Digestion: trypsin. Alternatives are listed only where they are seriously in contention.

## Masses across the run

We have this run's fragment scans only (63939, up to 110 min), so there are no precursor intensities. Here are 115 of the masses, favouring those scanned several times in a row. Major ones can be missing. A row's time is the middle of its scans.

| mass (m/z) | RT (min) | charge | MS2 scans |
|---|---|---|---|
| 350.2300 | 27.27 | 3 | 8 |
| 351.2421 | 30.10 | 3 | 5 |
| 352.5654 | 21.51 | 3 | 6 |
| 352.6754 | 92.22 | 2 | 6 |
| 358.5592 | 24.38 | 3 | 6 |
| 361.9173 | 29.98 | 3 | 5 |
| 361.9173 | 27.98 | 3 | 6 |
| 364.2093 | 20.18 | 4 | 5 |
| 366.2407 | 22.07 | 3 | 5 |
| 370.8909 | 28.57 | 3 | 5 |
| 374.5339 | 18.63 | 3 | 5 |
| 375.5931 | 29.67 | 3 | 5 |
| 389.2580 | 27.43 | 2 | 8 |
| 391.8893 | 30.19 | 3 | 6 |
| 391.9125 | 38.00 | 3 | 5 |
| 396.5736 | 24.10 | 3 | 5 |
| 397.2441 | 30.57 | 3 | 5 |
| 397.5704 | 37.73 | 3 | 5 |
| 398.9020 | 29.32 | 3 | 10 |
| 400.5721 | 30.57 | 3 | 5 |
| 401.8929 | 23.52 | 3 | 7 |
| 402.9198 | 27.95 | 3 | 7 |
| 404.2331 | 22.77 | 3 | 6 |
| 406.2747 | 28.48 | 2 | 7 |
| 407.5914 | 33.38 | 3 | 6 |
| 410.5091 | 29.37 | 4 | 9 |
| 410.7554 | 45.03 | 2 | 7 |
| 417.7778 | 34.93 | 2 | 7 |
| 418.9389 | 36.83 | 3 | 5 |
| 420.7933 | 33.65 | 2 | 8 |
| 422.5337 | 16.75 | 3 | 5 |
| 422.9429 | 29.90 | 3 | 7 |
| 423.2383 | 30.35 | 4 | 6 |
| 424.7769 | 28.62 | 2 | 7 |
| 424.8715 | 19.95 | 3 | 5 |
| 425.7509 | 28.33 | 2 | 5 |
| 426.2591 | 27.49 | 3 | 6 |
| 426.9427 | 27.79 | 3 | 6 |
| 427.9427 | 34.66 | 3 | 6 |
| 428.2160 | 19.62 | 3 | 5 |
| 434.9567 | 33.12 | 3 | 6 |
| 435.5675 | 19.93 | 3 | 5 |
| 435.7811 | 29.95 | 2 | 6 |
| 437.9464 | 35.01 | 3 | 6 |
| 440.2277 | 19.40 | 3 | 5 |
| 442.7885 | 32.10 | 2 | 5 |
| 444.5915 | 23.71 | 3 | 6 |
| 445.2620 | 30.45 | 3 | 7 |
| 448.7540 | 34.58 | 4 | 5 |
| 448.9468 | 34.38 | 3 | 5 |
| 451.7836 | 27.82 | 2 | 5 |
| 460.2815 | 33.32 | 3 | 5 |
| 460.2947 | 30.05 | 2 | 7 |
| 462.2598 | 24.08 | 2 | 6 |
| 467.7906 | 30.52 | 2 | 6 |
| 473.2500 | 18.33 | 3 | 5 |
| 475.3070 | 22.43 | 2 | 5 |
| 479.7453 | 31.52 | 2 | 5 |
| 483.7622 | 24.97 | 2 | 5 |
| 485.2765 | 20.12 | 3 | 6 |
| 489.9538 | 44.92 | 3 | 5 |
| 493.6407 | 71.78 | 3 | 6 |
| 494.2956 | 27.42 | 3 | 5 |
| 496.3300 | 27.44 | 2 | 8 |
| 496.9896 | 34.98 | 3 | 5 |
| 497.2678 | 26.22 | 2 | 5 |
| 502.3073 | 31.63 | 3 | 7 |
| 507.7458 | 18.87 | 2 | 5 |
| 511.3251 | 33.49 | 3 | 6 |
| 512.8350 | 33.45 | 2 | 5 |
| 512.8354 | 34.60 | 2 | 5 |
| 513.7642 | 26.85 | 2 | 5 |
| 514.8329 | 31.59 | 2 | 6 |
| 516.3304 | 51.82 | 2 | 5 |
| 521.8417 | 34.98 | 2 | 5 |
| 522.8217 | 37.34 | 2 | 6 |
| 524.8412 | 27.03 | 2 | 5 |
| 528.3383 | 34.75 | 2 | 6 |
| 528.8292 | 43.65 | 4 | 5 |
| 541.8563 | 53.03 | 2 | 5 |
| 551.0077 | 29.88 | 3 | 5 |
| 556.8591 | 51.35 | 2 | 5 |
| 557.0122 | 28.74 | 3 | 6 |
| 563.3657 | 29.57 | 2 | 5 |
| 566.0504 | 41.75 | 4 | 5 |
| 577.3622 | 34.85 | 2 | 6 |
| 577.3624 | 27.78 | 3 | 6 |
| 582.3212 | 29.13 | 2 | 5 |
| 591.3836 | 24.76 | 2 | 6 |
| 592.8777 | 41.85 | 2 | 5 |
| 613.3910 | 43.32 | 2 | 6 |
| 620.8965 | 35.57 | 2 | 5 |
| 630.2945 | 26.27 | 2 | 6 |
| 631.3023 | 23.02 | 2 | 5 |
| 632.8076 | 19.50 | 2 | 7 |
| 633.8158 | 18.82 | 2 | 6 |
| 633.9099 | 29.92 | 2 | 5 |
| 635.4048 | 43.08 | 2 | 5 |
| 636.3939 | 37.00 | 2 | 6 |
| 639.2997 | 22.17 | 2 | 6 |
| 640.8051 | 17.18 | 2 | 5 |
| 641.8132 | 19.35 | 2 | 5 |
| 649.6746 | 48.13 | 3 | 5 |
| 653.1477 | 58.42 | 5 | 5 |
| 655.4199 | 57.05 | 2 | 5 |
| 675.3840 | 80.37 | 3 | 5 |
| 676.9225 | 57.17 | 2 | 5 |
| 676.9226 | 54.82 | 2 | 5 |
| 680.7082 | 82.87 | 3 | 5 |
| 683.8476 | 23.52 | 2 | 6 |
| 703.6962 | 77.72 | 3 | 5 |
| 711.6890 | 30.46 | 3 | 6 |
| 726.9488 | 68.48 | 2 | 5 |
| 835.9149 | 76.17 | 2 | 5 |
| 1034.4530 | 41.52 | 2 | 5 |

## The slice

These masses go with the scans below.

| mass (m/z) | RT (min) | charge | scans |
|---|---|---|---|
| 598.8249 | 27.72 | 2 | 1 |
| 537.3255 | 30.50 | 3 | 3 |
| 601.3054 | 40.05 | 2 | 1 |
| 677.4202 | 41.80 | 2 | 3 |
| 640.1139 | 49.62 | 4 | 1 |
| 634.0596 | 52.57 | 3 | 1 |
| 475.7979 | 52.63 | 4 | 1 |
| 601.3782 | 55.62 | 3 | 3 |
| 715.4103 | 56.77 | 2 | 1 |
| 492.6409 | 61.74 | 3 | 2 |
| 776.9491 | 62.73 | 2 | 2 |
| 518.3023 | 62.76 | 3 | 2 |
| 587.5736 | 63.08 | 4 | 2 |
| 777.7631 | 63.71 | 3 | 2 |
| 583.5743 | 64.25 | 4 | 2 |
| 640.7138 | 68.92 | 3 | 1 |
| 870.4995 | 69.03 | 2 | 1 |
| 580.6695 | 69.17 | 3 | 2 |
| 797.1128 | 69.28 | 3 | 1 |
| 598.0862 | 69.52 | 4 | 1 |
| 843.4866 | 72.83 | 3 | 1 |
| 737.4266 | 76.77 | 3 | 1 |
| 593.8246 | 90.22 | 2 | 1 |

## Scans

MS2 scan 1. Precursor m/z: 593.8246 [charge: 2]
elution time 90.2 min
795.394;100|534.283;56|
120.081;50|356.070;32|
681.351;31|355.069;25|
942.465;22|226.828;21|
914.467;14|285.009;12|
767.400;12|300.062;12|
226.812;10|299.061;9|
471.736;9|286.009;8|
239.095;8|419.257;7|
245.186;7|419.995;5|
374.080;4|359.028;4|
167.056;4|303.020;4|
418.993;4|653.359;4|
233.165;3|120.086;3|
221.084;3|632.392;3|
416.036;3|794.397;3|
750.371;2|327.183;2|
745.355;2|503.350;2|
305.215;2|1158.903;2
Fragment assignments:
245.186 y2
653.359 y5
419.257 b1
534.283 b2
681.351 b3
795.394 b4
942.465 b5
767.400 a4
914.467 a5
120.081 immonium F
305.215 cleaved tag
Best hit: (+304.21)-NDFNFIL, probability 0.95

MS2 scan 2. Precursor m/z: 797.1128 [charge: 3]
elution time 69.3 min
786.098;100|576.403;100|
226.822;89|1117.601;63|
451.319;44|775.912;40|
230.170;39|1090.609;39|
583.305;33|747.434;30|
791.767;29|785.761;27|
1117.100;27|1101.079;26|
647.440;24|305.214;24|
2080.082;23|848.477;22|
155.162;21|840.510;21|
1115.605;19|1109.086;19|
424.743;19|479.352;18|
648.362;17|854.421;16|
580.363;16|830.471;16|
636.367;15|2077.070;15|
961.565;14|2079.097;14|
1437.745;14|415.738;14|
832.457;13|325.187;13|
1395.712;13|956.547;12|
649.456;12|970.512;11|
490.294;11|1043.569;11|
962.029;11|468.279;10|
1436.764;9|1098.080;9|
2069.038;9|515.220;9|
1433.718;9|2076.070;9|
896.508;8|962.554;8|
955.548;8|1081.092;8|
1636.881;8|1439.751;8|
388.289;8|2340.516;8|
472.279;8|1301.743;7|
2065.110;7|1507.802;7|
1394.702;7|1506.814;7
Fragment assignments:
451.319 y1
580.363 y2
840.510 y4
955.548 y5
468.279 b1
583.305 b2
636.367 b5^2+
305.214 cleaved tag
Best hit: (+304.21)-YDQQK(+304.21)YDIFEK(+304.21), probability 0.90

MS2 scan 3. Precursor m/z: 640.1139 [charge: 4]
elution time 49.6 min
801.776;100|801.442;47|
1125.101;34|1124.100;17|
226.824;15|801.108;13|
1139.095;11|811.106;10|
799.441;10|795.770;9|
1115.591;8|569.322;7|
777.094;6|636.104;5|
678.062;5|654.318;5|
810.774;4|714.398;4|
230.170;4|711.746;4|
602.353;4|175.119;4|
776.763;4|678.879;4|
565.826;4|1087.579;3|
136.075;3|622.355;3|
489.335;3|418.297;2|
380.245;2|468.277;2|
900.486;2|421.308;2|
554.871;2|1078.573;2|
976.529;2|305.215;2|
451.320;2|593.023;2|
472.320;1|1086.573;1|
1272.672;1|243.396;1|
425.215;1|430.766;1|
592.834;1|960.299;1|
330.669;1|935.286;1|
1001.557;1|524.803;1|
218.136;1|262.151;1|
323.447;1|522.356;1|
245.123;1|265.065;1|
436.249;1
Fragment assignments:
175.119 y1
262.151 y2
425.215 y3
654.318 y6
678.879 y10^2+
714.398 y11^2+
418.297 b1
489.335 b2
380.245 b4^2+
565.826 b7^2+
602.353 b11^3+
678.062 b14^3+
711.746 b15^3+
245.123 y2-17
436.249 b5-17^2+
592.834 b8-17^2+
136.075 immonium Y
305.215 cleaved tag
Best hit: (+304.21)-IANRELEANGK(+304.21)VGATYSR, probability 0.90

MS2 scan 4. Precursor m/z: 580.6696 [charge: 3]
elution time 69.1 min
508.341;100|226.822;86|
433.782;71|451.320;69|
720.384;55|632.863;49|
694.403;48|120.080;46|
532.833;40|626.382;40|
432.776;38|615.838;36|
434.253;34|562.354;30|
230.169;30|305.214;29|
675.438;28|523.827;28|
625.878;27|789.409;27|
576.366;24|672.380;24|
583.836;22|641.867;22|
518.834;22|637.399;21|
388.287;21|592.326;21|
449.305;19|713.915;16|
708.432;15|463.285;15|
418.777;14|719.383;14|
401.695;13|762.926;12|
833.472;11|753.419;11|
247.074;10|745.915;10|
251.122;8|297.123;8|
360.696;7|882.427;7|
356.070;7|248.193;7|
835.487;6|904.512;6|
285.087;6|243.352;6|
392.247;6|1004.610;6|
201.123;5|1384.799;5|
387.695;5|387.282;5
Fragment assignments:
451.320 y1
637.399 y2
708.432 y3
392.247 b1
463.285 b2
592.326 b3
720.384 b4
833.472 b5
904.512 b6
305.214 cleaved tag
Best hit: (+304.21)-SAEQLAQAWK(+304.21), probability 0.99

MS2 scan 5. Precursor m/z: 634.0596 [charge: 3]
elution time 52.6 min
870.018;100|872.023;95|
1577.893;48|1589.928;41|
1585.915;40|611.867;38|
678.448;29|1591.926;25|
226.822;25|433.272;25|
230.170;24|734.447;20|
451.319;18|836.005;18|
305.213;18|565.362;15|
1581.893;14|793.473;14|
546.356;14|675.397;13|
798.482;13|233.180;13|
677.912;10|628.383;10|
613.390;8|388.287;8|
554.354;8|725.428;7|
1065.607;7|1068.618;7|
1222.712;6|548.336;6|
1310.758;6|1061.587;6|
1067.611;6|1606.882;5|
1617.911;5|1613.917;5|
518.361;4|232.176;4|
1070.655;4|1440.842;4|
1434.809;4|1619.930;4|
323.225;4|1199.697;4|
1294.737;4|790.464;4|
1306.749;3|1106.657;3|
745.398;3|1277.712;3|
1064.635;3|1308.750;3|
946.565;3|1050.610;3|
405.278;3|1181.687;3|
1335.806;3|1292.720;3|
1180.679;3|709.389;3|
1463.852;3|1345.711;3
Fragment assignments:
451.319 y1
565.362 y2
678.448 y3
793.473 y4
613.390 y5^2+
677.912 y6^2+
734.447 y7^2+
433.272 b1
546.356 b2
675.397 b3
554.354 b4^2+
611.867 b5^2+
1335.806 b6
725.428 b7^2+
548.336 y2-17
405.278 a1
518.361 a2
628.383 p-17^3+
790.464 IEK(+304.21)D internal
305.213 cleaved tag
Best hit: (+304.21)-QIEK(+304.21)DLNK(+304.21), probability 0.99

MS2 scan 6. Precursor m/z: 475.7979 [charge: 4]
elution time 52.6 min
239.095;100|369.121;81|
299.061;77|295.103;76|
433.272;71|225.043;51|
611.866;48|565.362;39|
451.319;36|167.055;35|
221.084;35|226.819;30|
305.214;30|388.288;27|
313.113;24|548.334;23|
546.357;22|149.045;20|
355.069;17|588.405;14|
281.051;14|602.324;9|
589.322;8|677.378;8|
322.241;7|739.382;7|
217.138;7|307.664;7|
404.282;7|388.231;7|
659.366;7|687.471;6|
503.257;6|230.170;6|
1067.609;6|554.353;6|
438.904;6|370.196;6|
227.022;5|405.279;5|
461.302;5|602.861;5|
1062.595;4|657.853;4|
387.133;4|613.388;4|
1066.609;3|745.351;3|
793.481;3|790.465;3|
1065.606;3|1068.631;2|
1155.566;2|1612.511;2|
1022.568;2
The same neutral mass as scan 5, in a different charge state and at about the same time. Shared peaks include scan 5's b1, b2, b4^2+, b5^2+, y1, y2 and y5^2+.
Fragment assignments:
451.319 y1
565.362 y2
613.388 y5^2+
433.272 b1
546.357 b2
554.353 b4^2+
611.866 b5^2+
548.334 y2-17
388.231 y4-18^2+
602.861 b5-18^2+
405.279 a1
659.366 EK(+304.21)D-18 internal
677.378 EK(+304.21)D internal
790.465 IEK(+304.21)D internal
305.214 cleaved tag
Best hit: (+304.21)-QIEK(+304.21)DLNK(+304.21), probability 0.99

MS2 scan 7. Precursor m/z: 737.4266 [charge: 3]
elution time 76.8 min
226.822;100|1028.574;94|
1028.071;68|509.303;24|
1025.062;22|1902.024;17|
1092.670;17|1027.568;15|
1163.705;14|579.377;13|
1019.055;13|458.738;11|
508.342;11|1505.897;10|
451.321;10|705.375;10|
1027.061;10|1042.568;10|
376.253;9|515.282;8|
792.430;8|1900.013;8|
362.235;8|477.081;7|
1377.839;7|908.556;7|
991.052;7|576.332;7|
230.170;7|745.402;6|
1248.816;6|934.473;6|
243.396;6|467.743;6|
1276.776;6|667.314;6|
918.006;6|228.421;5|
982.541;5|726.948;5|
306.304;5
Fragment assignments:
908.556 y5
1092.670 y7
1163.705 y8
1276.776 y9
1377.839 y10
1505.897 y11
918.006 y14^2+
376.253 b1
576.332 b3
705.375 b4
934.473 b6
Best hit: (+304.21)-AEAEQTLAALTEK(+304.21)AR, probability 0.99

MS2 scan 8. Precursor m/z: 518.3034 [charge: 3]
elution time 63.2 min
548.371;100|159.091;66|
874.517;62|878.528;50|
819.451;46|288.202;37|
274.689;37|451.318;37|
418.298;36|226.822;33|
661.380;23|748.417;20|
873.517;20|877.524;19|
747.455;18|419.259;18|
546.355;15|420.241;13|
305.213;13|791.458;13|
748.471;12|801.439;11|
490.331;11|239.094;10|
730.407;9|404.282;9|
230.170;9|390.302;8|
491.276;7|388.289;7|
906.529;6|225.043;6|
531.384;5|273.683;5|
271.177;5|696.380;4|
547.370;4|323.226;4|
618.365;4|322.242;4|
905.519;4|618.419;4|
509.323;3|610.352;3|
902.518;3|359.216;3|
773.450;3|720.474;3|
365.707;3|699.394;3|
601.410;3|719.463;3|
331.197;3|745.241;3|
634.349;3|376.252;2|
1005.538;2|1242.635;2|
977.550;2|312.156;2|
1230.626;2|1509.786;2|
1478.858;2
Fragment assignments:
451.318 y1
548.371 y2
274.689 y2^2+
418.298 b1
546.355 b2
661.380 b3
748.417 b4
819.451 b5
1005.538 b6
359.216 y3-17^2+
730.407 b4-18
801.439 b5-18
390.302 a1
791.458 a5
159.091 immonium W
305.213 cleaved tag
Best hit: (+304.21)-IQDSAWPK(+304.21), probability 0.99

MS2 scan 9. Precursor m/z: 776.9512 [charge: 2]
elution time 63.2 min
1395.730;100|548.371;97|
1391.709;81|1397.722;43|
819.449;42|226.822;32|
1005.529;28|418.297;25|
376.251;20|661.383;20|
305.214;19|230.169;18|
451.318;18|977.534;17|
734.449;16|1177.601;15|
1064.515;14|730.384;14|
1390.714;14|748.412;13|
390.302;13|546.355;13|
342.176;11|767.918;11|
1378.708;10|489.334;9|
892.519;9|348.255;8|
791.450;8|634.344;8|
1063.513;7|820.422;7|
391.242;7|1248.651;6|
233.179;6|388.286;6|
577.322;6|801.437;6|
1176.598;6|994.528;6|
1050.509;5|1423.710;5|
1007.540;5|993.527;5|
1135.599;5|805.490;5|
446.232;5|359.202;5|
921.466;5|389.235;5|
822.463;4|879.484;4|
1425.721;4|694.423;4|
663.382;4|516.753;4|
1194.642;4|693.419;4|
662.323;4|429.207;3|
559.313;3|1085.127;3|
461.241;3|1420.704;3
Same neutral mass as scan 8, in a different charge state and at about the same time. Shared peaks include that scan's b1, b2, b3, b4, b5, b6, y1 and y2.
Fragment assignments:
451.318 y1
548.371 y2
734.449 y3
805.490 y4
892.519 y5
1007.540 y6
1135.599 y7
418.297 b1
546.355 b2
661.383 b3
748.412 b4
819.449 b5
1005.529 b6
801.437 b5-18
390.302 a1
791.450 a5
977.534 a6
305.214 cleaved tag
Best hit: (+304.21)-IQDSAWPK(+304.21), probability 0.99
Another precursor seems to contribute: (+304.21)-ALGFEGNLSPSR, 2+, precursor 776.42. Ions: y3 359.202, y4 446.232, b2 489.334, b4 693.419, y7 730.384, b5 822.463, b6 879.484, b7 993.527, y10 1063.513, y11 1176.598

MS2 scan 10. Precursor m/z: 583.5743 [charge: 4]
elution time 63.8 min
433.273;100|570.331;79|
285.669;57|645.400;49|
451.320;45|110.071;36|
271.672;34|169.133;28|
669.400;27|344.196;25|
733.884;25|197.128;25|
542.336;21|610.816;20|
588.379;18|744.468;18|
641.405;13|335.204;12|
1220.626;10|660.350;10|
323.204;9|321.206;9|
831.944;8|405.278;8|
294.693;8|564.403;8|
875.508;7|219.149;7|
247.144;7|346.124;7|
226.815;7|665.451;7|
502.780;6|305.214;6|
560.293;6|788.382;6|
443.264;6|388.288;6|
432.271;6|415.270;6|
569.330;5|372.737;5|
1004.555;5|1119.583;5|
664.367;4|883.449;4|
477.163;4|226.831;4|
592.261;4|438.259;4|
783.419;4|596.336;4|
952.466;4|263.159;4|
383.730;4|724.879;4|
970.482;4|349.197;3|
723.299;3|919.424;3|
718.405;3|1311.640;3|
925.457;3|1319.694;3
Fragment assignments:
451.320 y1
588.379 y2
294.693 y2^2+
645.400 y3
323.204 y3^2+
744.468 y4
372.737 y4^2+
875.508 y5
438.259 y5^2+
1004.555 y6
502.780 y6^2+
1119.583 y7
560.293 y7^2+
1220.626 y8
610.816 y8^2+
1319.694 y9
660.350 y9^2+
733.884 y10^2+
783.419 y11^2+
831.944 y12^2+
433.273 b1
570.331 b2
285.669 b2^2+
669.400 b3
335.204 b3^2+
383.730 b4^2+
664.367 b9^2+
724.879 y10-18^2+
405.278 a1
542.336 a2
641.405 a3
169.133 VP-28 internal
197.128 VP internal
219.149 VF-28 internal
247.144 VF internal
344.196 PVF internal
346.124 TDE internal
443.264 VPVF internal
477.163 TDEM internal
110.071 immonium H
305.214 cleaved tag
Best hit: (+304.21)-QHVPVFVTDEMVGHK(+304.21), probability 0.99

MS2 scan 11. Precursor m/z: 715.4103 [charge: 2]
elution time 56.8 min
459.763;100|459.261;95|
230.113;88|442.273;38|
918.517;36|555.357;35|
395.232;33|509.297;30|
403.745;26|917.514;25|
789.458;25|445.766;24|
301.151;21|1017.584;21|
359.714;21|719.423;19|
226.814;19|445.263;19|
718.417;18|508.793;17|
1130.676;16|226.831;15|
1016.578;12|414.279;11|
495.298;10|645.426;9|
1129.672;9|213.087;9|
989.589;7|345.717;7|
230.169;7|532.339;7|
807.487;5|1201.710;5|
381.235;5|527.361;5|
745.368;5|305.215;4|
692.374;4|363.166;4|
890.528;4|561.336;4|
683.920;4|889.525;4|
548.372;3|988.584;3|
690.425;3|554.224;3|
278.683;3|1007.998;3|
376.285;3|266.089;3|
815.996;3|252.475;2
Fragment assignments:
230.113 y2
301.151 y3
442.273 b1
555.357 b2
718.417 b3
789.458 b4
917.514 b5
459.261 b5^2+
1016.578 b6
508.793 b6^2+
1129.672 b7
213.087 y2-17
414.279 a1
527.361 a2
690.425 a3
889.525 a5
988.584 a6
363.166 YAQ internal
305.215 cleaved tag
459.763 b5^2+ iso1
890.528 a5 iso1
Best hit: (+304.21)-HIYAQVIAPN, probability 0.99

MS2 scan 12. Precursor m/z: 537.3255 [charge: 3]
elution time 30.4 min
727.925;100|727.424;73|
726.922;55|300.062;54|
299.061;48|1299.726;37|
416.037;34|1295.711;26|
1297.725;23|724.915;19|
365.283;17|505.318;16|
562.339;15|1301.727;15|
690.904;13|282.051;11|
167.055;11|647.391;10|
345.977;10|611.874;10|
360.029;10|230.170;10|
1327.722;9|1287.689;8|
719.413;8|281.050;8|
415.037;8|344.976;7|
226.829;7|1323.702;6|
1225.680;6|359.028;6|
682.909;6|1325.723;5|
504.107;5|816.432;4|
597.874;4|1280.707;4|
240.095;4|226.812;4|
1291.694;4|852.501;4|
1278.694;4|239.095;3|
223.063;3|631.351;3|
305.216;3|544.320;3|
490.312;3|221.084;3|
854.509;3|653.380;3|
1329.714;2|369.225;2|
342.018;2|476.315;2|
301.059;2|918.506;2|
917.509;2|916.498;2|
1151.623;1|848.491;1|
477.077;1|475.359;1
Fragment assignments:
544.320 y6
631.351 y7
816.432 y9
490.312 b4^2+
562.339 b6^2+
611.874 b7^2+
647.391 b8^2+
682.909 b9^2+
305.216 cleaved tag
Best hit: (+304.21)-GK(+304.21)GQSGVAAAR, probability 0.90

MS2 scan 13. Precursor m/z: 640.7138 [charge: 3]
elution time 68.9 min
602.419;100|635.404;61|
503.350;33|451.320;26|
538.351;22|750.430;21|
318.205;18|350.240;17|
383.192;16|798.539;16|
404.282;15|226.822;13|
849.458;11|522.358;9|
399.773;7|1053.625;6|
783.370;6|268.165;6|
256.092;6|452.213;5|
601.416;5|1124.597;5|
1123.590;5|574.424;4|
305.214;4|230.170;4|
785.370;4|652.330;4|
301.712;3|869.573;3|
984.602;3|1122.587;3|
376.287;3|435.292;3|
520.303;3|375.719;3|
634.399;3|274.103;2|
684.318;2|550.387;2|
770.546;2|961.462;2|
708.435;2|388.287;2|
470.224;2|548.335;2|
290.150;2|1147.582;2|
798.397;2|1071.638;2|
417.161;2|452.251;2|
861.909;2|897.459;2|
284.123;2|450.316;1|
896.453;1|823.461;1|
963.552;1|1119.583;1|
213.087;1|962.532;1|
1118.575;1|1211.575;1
Fragment assignments:
451.320 y1
538.351 y2
635.404 y3
318.205 y3^2+
750.430 y4
375.719 y4^2+
1122.587 y8
404.282 b1
503.350 b2
602.419 b3
798.539 b5
869.573 b6
984.602 b7
1071.638 b8
1053.625 b8-18
376.287 a1
574.424 a3
770.546 a5
213.087 DP internal
256.092 ADS-18 internal
268.165 PVA internal
274.103 ADS internal
383.192 PVAD internal
417.161 DSVD internal
470.224 PVADS internal
305.214 cleaved tag
Best hit: (+304.21)-VVVPVADSVDPSK(+304.21), probability 0.99
Another precursor seems to contribute: (+304.21)-M(+15.99)AEMIQADWAK(+304.21), 3+, precursor 640.01. Ions: y2 522.358, b3 652.330, y3 708.435, b4 783.370, y4 823.461, b5 896.453

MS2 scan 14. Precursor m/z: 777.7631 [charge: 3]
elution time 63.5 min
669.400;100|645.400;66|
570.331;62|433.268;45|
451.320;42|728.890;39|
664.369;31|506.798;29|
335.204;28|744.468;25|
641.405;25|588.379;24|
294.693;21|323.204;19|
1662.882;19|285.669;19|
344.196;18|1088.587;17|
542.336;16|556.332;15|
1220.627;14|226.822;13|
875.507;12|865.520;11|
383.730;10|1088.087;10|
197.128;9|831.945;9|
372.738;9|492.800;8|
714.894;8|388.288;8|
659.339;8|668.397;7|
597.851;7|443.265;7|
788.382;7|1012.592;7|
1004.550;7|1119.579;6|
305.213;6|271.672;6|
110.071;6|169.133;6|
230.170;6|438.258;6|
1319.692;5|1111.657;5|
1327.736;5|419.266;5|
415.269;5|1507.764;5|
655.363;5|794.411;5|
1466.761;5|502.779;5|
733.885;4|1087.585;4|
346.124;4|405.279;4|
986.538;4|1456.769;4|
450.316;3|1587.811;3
The same neutral mass as scan 10, at another charge and at about the same time. The peaks in common include that scan's y5^2+, y6, y6^2+, y7, y8, y9, y10^2+ and y12^2+.
Fragment assignments:
451.320 y1
588.379 y2
294.693 y2^2+
645.400 y3
323.204 y3^2+
744.468 y4
372.738 y4^2+
875.507 y5
438.258 y5^2+
1004.550 y6
502.779 y6^2+
1119.579 y7
1220.627 y8
1319.692 y9
1466.761 y10
733.885 y10^2+
1662.882 y12
831.945 y12^2+
570.331 b2
285.669 b2^2+
669.400 b3
335.204 b3^2+
383.730 b4^2+
865.520 b5
1012.592 b6
506.798 b6^2+
1111.657 b7
556.332 b7^2+
1327.736 b9
664.369 b9^2+
1456.769 b10
728.890 b10^2+
1587.811 b11
794.411 b11^2+
986.538 y6-18
597.851 b8-18^2+
655.363 b9-18^2+
405.279 a1
542.336 a2
641.405 a3
169.133 VP-28 internal
197.128 VP internal
344.196 PVF internal
346.124 TDE internal
443.265 VPVF internal
659.339 PVFVTD internal
110.071 immonium H
305.213 cleaved tag
Best hit: (+304.21)-QHVPVFVTDEMVGHK(+304.21), probability 0.99

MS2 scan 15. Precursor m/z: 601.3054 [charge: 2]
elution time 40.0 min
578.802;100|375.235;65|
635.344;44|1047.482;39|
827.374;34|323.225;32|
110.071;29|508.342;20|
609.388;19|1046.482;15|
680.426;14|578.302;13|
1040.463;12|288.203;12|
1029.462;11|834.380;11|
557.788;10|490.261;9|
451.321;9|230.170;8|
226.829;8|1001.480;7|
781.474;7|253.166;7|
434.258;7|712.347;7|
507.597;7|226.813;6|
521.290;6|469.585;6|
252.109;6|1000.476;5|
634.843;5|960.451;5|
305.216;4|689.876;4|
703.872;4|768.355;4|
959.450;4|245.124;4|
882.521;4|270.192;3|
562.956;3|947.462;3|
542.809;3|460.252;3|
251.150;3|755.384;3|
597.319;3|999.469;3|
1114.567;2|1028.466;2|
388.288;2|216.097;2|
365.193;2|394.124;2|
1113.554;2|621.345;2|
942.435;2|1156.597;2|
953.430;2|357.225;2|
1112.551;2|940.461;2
Fragment assignments:
375.235 y3
490.261 y4
768.355 y6
434.258 b1
597.319 b2
712.347 b3
827.374 b4
940.461 b5
245.124 y2-17
357.225 y3-18
394.124 YDD internal
305.216 cleaved tag
Best hit: (+304.21)-EYDDIRS, probability 0.95

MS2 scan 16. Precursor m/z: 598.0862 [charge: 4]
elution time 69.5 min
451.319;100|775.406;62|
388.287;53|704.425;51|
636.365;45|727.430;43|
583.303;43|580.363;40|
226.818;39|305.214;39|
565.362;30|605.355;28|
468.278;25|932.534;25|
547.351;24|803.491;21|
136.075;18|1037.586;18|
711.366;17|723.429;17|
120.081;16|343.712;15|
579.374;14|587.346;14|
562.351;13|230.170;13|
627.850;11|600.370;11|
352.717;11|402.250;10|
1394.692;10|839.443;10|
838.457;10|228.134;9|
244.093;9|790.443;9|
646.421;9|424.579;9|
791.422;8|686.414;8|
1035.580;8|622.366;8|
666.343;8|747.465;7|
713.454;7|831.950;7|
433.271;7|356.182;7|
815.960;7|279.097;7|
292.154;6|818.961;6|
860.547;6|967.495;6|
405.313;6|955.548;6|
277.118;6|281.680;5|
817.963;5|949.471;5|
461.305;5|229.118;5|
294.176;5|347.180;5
Same neutral mass as scan 2, in a different charge state and at about the same time. Recurring here: scan 2's b1, b2, b5^2+, y1, y2 and y5.
Fragment assignments:
451.319 y1
580.363 y2
727.430 y3
955.548 y5
468.278 b1
583.303 b2
711.366 b3
636.365 b5^2+
775.406 b7^2+
831.950 b8^2+
562.351 y2-18
281.680 y2-18^2+
627.850 b5-17^2+
229.118 DI internal
244.093 DQ internal
277.118 FE internal
279.097 YD internal
120.081 immonium F
136.075 immonium Y
305.214 cleaved tag
Best hit: (+304.21)-YDQQK(+304.21)YDIFEK(+304.21), probability 0.99

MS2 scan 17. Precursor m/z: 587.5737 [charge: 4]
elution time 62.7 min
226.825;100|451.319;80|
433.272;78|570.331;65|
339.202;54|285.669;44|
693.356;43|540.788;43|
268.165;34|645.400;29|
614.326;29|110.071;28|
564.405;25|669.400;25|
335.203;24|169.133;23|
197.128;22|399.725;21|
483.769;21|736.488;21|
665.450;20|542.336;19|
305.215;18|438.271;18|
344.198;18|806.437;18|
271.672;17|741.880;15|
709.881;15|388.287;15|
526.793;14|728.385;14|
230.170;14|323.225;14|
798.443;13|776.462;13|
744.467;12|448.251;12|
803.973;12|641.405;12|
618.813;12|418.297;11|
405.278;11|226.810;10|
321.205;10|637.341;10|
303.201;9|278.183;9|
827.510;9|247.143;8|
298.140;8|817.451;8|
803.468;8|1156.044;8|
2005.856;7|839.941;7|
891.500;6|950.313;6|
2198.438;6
Relative to scan 10, this peptide measures about 16.00 Da heavier. Shared peaks include scan 10's b1, b2, b2^2+, b3, b3^2+, y1, y3 and y4. Moved by the same mass, divided by the ion's charge: that scan's y5 to 891.500, y8^2+ to 618.813, y10^2+ to 741.880, y12^2+ to 839.941.
Fragment assignments:
451.319 y1
645.400 y3
744.467 y4
891.500 y5
618.813 y8^2+
741.880 y10^2+
839.941 y12^2+
433.272 b1
570.331 b2
285.669 b2^2+
669.400 b3
335.203 b3^2+
827.510 y5-64
709.881 y10-64^2+
405.278 a1
542.336 a2
641.405 a3
344.198 PVF internal
110.071 immonium H
305.215 cleaved tag
Best hit: (+304.21)-QHVPVFVTDEM(+15.99)VGHK(+304.21), probability 0.99

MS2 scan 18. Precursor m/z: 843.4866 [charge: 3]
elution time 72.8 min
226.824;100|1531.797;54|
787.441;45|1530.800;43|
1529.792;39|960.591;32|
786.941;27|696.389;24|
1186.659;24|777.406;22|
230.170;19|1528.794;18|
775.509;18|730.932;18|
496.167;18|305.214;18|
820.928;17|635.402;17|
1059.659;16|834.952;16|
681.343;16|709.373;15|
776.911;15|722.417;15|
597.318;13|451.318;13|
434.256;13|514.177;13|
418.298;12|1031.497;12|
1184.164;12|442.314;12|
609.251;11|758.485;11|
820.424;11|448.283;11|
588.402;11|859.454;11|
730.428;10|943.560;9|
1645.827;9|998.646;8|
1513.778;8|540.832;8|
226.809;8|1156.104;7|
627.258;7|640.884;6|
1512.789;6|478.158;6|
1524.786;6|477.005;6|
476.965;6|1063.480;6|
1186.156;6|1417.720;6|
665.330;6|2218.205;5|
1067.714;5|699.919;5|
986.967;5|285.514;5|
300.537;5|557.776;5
Fragment assignments:
451.318 y1
442.314 y2^2+
998.646 y3
434.256 b1
597.318 b2
696.389 b3
859.454 b4
1031.497 b6
1417.720 b10
1530.800 b11
1645.827 b12
1512.789 b11-18
305.214 cleaved tag
1531.797 b11 iso1
Best hit: (+304.21)-EYVYGDTATLLDK(+304.21)K(+304.21), probability 0.99

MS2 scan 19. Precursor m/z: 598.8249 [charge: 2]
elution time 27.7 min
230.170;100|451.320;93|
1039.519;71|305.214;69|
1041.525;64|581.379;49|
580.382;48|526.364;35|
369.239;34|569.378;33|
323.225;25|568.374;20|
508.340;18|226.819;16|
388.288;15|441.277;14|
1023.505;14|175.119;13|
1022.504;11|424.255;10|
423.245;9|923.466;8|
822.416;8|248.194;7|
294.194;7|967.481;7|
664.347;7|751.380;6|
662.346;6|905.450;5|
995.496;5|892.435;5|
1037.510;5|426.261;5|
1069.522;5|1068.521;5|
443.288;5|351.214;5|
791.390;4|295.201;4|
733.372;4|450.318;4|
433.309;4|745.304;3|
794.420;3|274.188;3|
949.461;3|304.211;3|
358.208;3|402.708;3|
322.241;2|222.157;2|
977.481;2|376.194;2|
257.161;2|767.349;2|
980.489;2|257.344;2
Fragment assignments:
175.119 y1
274.188 y2
662.346 y6
791.390 y7
664.347 b3
751.380 b4
822.416 b5
923.466 b6
257.161 y2-17
358.208 y3-17
733.372 b4-18
905.450 b6-18
794.420 a5
305.214 cleaved tag
Best hit: (+304.21)-TEESATVR, probability 0.90

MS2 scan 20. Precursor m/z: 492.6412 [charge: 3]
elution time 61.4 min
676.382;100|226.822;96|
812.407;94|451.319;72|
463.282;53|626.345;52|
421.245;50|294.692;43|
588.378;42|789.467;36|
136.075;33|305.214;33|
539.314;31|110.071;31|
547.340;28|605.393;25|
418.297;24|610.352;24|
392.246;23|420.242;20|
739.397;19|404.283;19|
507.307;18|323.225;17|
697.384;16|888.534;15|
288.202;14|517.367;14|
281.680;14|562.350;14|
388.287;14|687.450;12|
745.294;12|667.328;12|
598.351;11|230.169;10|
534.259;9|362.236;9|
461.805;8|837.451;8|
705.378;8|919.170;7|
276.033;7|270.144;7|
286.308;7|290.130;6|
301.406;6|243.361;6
Fragment assignments:
451.319 y1
588.378 y2
294.692 y2^2+
687.450 y3
418.297 b1
547.340 b2
676.382 b3
789.467 b4
888.534 b5
110.071 immonium H
305.214 cleaved tag
Best hit: (+304.21)-LEEIVHK(+304.21), probability 0.90

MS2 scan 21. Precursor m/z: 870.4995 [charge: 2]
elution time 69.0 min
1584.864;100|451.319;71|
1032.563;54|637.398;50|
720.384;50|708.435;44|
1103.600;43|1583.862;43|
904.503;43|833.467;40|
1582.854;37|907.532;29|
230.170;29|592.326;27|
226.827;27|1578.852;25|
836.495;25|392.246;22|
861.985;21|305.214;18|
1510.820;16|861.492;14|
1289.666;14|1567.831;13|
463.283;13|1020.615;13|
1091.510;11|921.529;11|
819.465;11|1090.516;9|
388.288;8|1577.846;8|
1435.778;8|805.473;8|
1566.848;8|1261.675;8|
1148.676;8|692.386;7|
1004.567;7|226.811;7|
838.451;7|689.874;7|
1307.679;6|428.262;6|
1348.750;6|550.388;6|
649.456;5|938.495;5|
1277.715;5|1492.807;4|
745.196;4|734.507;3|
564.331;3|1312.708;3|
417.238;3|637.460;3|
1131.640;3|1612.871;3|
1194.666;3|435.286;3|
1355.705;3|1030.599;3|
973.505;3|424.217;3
Same neutral mass as scan 4, in a different charge state and at about the same time. Shared peaks include that scan's b2, b3, b4, b5, b6, y1, y2 and y3.
Fragment assignments:
451.319 y1
637.398 y2
708.435 y3
836.495 y4
907.532 y5
1020.615 y6
1148.676 y7
1277.715 y8
1348.750 y9
392.246 b1
463.283 b2
592.326 b3
720.384 b4
833.467 b5
904.503 b6
1032.563 b7
1103.600 b8
819.465 y4-17
1131.640 y7-17
435.286 a2
564.331 a3
692.386 a4
805.473 a5
1004.567 a7
861.492 p-18^2+
861.985 p-17^2+
305.214 cleaved tag
Best hit: (+304.21)-SAEQLAQAWK(+304.21), probability 0.99

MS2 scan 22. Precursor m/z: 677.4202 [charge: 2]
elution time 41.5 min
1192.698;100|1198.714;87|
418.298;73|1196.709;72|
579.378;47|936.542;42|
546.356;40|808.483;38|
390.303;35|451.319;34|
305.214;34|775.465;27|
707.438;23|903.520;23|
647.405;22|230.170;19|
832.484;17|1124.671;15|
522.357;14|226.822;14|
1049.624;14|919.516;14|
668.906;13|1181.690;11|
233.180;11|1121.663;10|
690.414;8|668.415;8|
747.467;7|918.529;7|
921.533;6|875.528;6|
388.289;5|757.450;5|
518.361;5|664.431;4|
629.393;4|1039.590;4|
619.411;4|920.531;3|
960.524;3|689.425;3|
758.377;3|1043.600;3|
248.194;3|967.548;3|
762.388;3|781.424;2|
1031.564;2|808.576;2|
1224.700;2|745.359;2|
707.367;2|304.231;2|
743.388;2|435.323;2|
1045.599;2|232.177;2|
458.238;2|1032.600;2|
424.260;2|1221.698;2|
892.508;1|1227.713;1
Fragment assignments:
451.319 y1
522.357 y2
579.378 y3
707.438 y4
808.483 y5
936.542 y6
418.298 b1
546.356 b2
647.405 b3
775.465 b4
832.484 b5
903.520 b6
689.425 y4-18
690.414 y4-17
918.529 y6-18
919.516 y6-17
629.393 b3-18
757.450 b4-18
390.303 a1
518.361 a2
619.411 a3
747.467 a4
875.528 a6
668.415 p-18^2+
668.906 p-17^2+
305.214 cleaved tag
Best hit: (+304.21)-IQTQGAK(+304.21), probability 0.99

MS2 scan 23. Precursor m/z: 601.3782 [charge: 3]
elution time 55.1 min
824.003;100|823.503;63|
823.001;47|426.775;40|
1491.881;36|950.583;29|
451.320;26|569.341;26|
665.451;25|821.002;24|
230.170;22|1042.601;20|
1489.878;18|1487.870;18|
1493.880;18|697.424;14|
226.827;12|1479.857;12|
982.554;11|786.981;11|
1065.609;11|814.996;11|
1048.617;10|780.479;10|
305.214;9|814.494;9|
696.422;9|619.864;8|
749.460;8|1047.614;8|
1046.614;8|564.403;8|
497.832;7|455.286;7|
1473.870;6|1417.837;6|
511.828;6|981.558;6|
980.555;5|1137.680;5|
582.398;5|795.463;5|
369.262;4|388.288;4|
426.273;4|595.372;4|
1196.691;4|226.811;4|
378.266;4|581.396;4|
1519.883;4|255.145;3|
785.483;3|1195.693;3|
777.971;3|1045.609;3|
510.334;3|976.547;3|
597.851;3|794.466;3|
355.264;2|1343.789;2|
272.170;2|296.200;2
Fragment assignments:
451.320 y1
564.403 y2
665.451 y3
780.479 y4
950.583 y6
1065.609 y7
369.262 b1^2+
426.775 b2^2+
455.286 b3^2+
511.828 b4^2+
1137.680 b5
569.341 b5^2+
619.864 b6^2+
595.372 p-18^3+
305.214 cleaved tag
Best hit: (+304.21)-K(+304.21)N(+0.98)GIDTLK(+304.21), probability 0.99

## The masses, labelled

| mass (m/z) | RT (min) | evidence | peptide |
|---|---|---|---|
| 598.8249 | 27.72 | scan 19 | (+304.21)-TEESATVR |
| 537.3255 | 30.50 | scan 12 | (+304.21)-GK(+304.21)GQSGVAAAR |
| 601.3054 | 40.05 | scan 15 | (+304.21)-EYDDIRS |
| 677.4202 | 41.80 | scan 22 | (+304.21)-IQTQGAK(+304.21) |
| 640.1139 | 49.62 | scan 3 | (+304.21)-IANRELEANGK(+304.21)VGATYSR |
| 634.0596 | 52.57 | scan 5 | (+304.21)-QIEK(+304.21)DLNK(+304.21) |
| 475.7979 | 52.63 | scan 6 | (+304.21)-QIEK(+304.21)DLNK(+304.21) |
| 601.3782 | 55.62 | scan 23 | (+304.21)-K(+304.21)N(+0.98)GIDTLK(+304.21) |
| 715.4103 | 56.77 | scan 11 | (+304.21)-HIYAQVIAPN |
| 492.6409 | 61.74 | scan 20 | (+304.21)-LEEIVHK(+304.21) |
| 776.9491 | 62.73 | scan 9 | (+304.21)-IQDSAWPK(+304.21) |
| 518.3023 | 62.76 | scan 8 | (+304.21)-IQDSAWPK(+304.21) |
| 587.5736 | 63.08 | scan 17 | (+304.21)-QHVPVFVTDEM(+15.99)VGHK(+304.21) |
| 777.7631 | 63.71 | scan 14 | (+304.21)-QHVPVFVTDEMVGHK(+304.21) |
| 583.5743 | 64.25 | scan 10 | (+304.21)-QHVPVFVTDEMVGHK(+304.21) |
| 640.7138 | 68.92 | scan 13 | (+304.21)-VVVPVADSVDPSK(+304.21) |
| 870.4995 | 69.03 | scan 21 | (+304.21)-SAEQLAQAWK(+304.21) |
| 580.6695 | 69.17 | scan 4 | (+304.21)-SAEQLAQAWK(+304.21) |
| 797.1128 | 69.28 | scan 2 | (+304.21)-YDQQK(+304.21)YDIFEK(+304.21) |
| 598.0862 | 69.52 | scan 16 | (+304.21)-YDQQK(+304.21)YDIFEK(+304.21) |
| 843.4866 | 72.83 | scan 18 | (+304.21)-EYVYGDTATLLDK(+304.21)K(+304.21) |
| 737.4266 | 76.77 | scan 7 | (+304.21)-AEAEQTLAALTEK(+304.21)AR |
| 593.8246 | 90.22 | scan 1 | (+304.21)-NDFNFIL |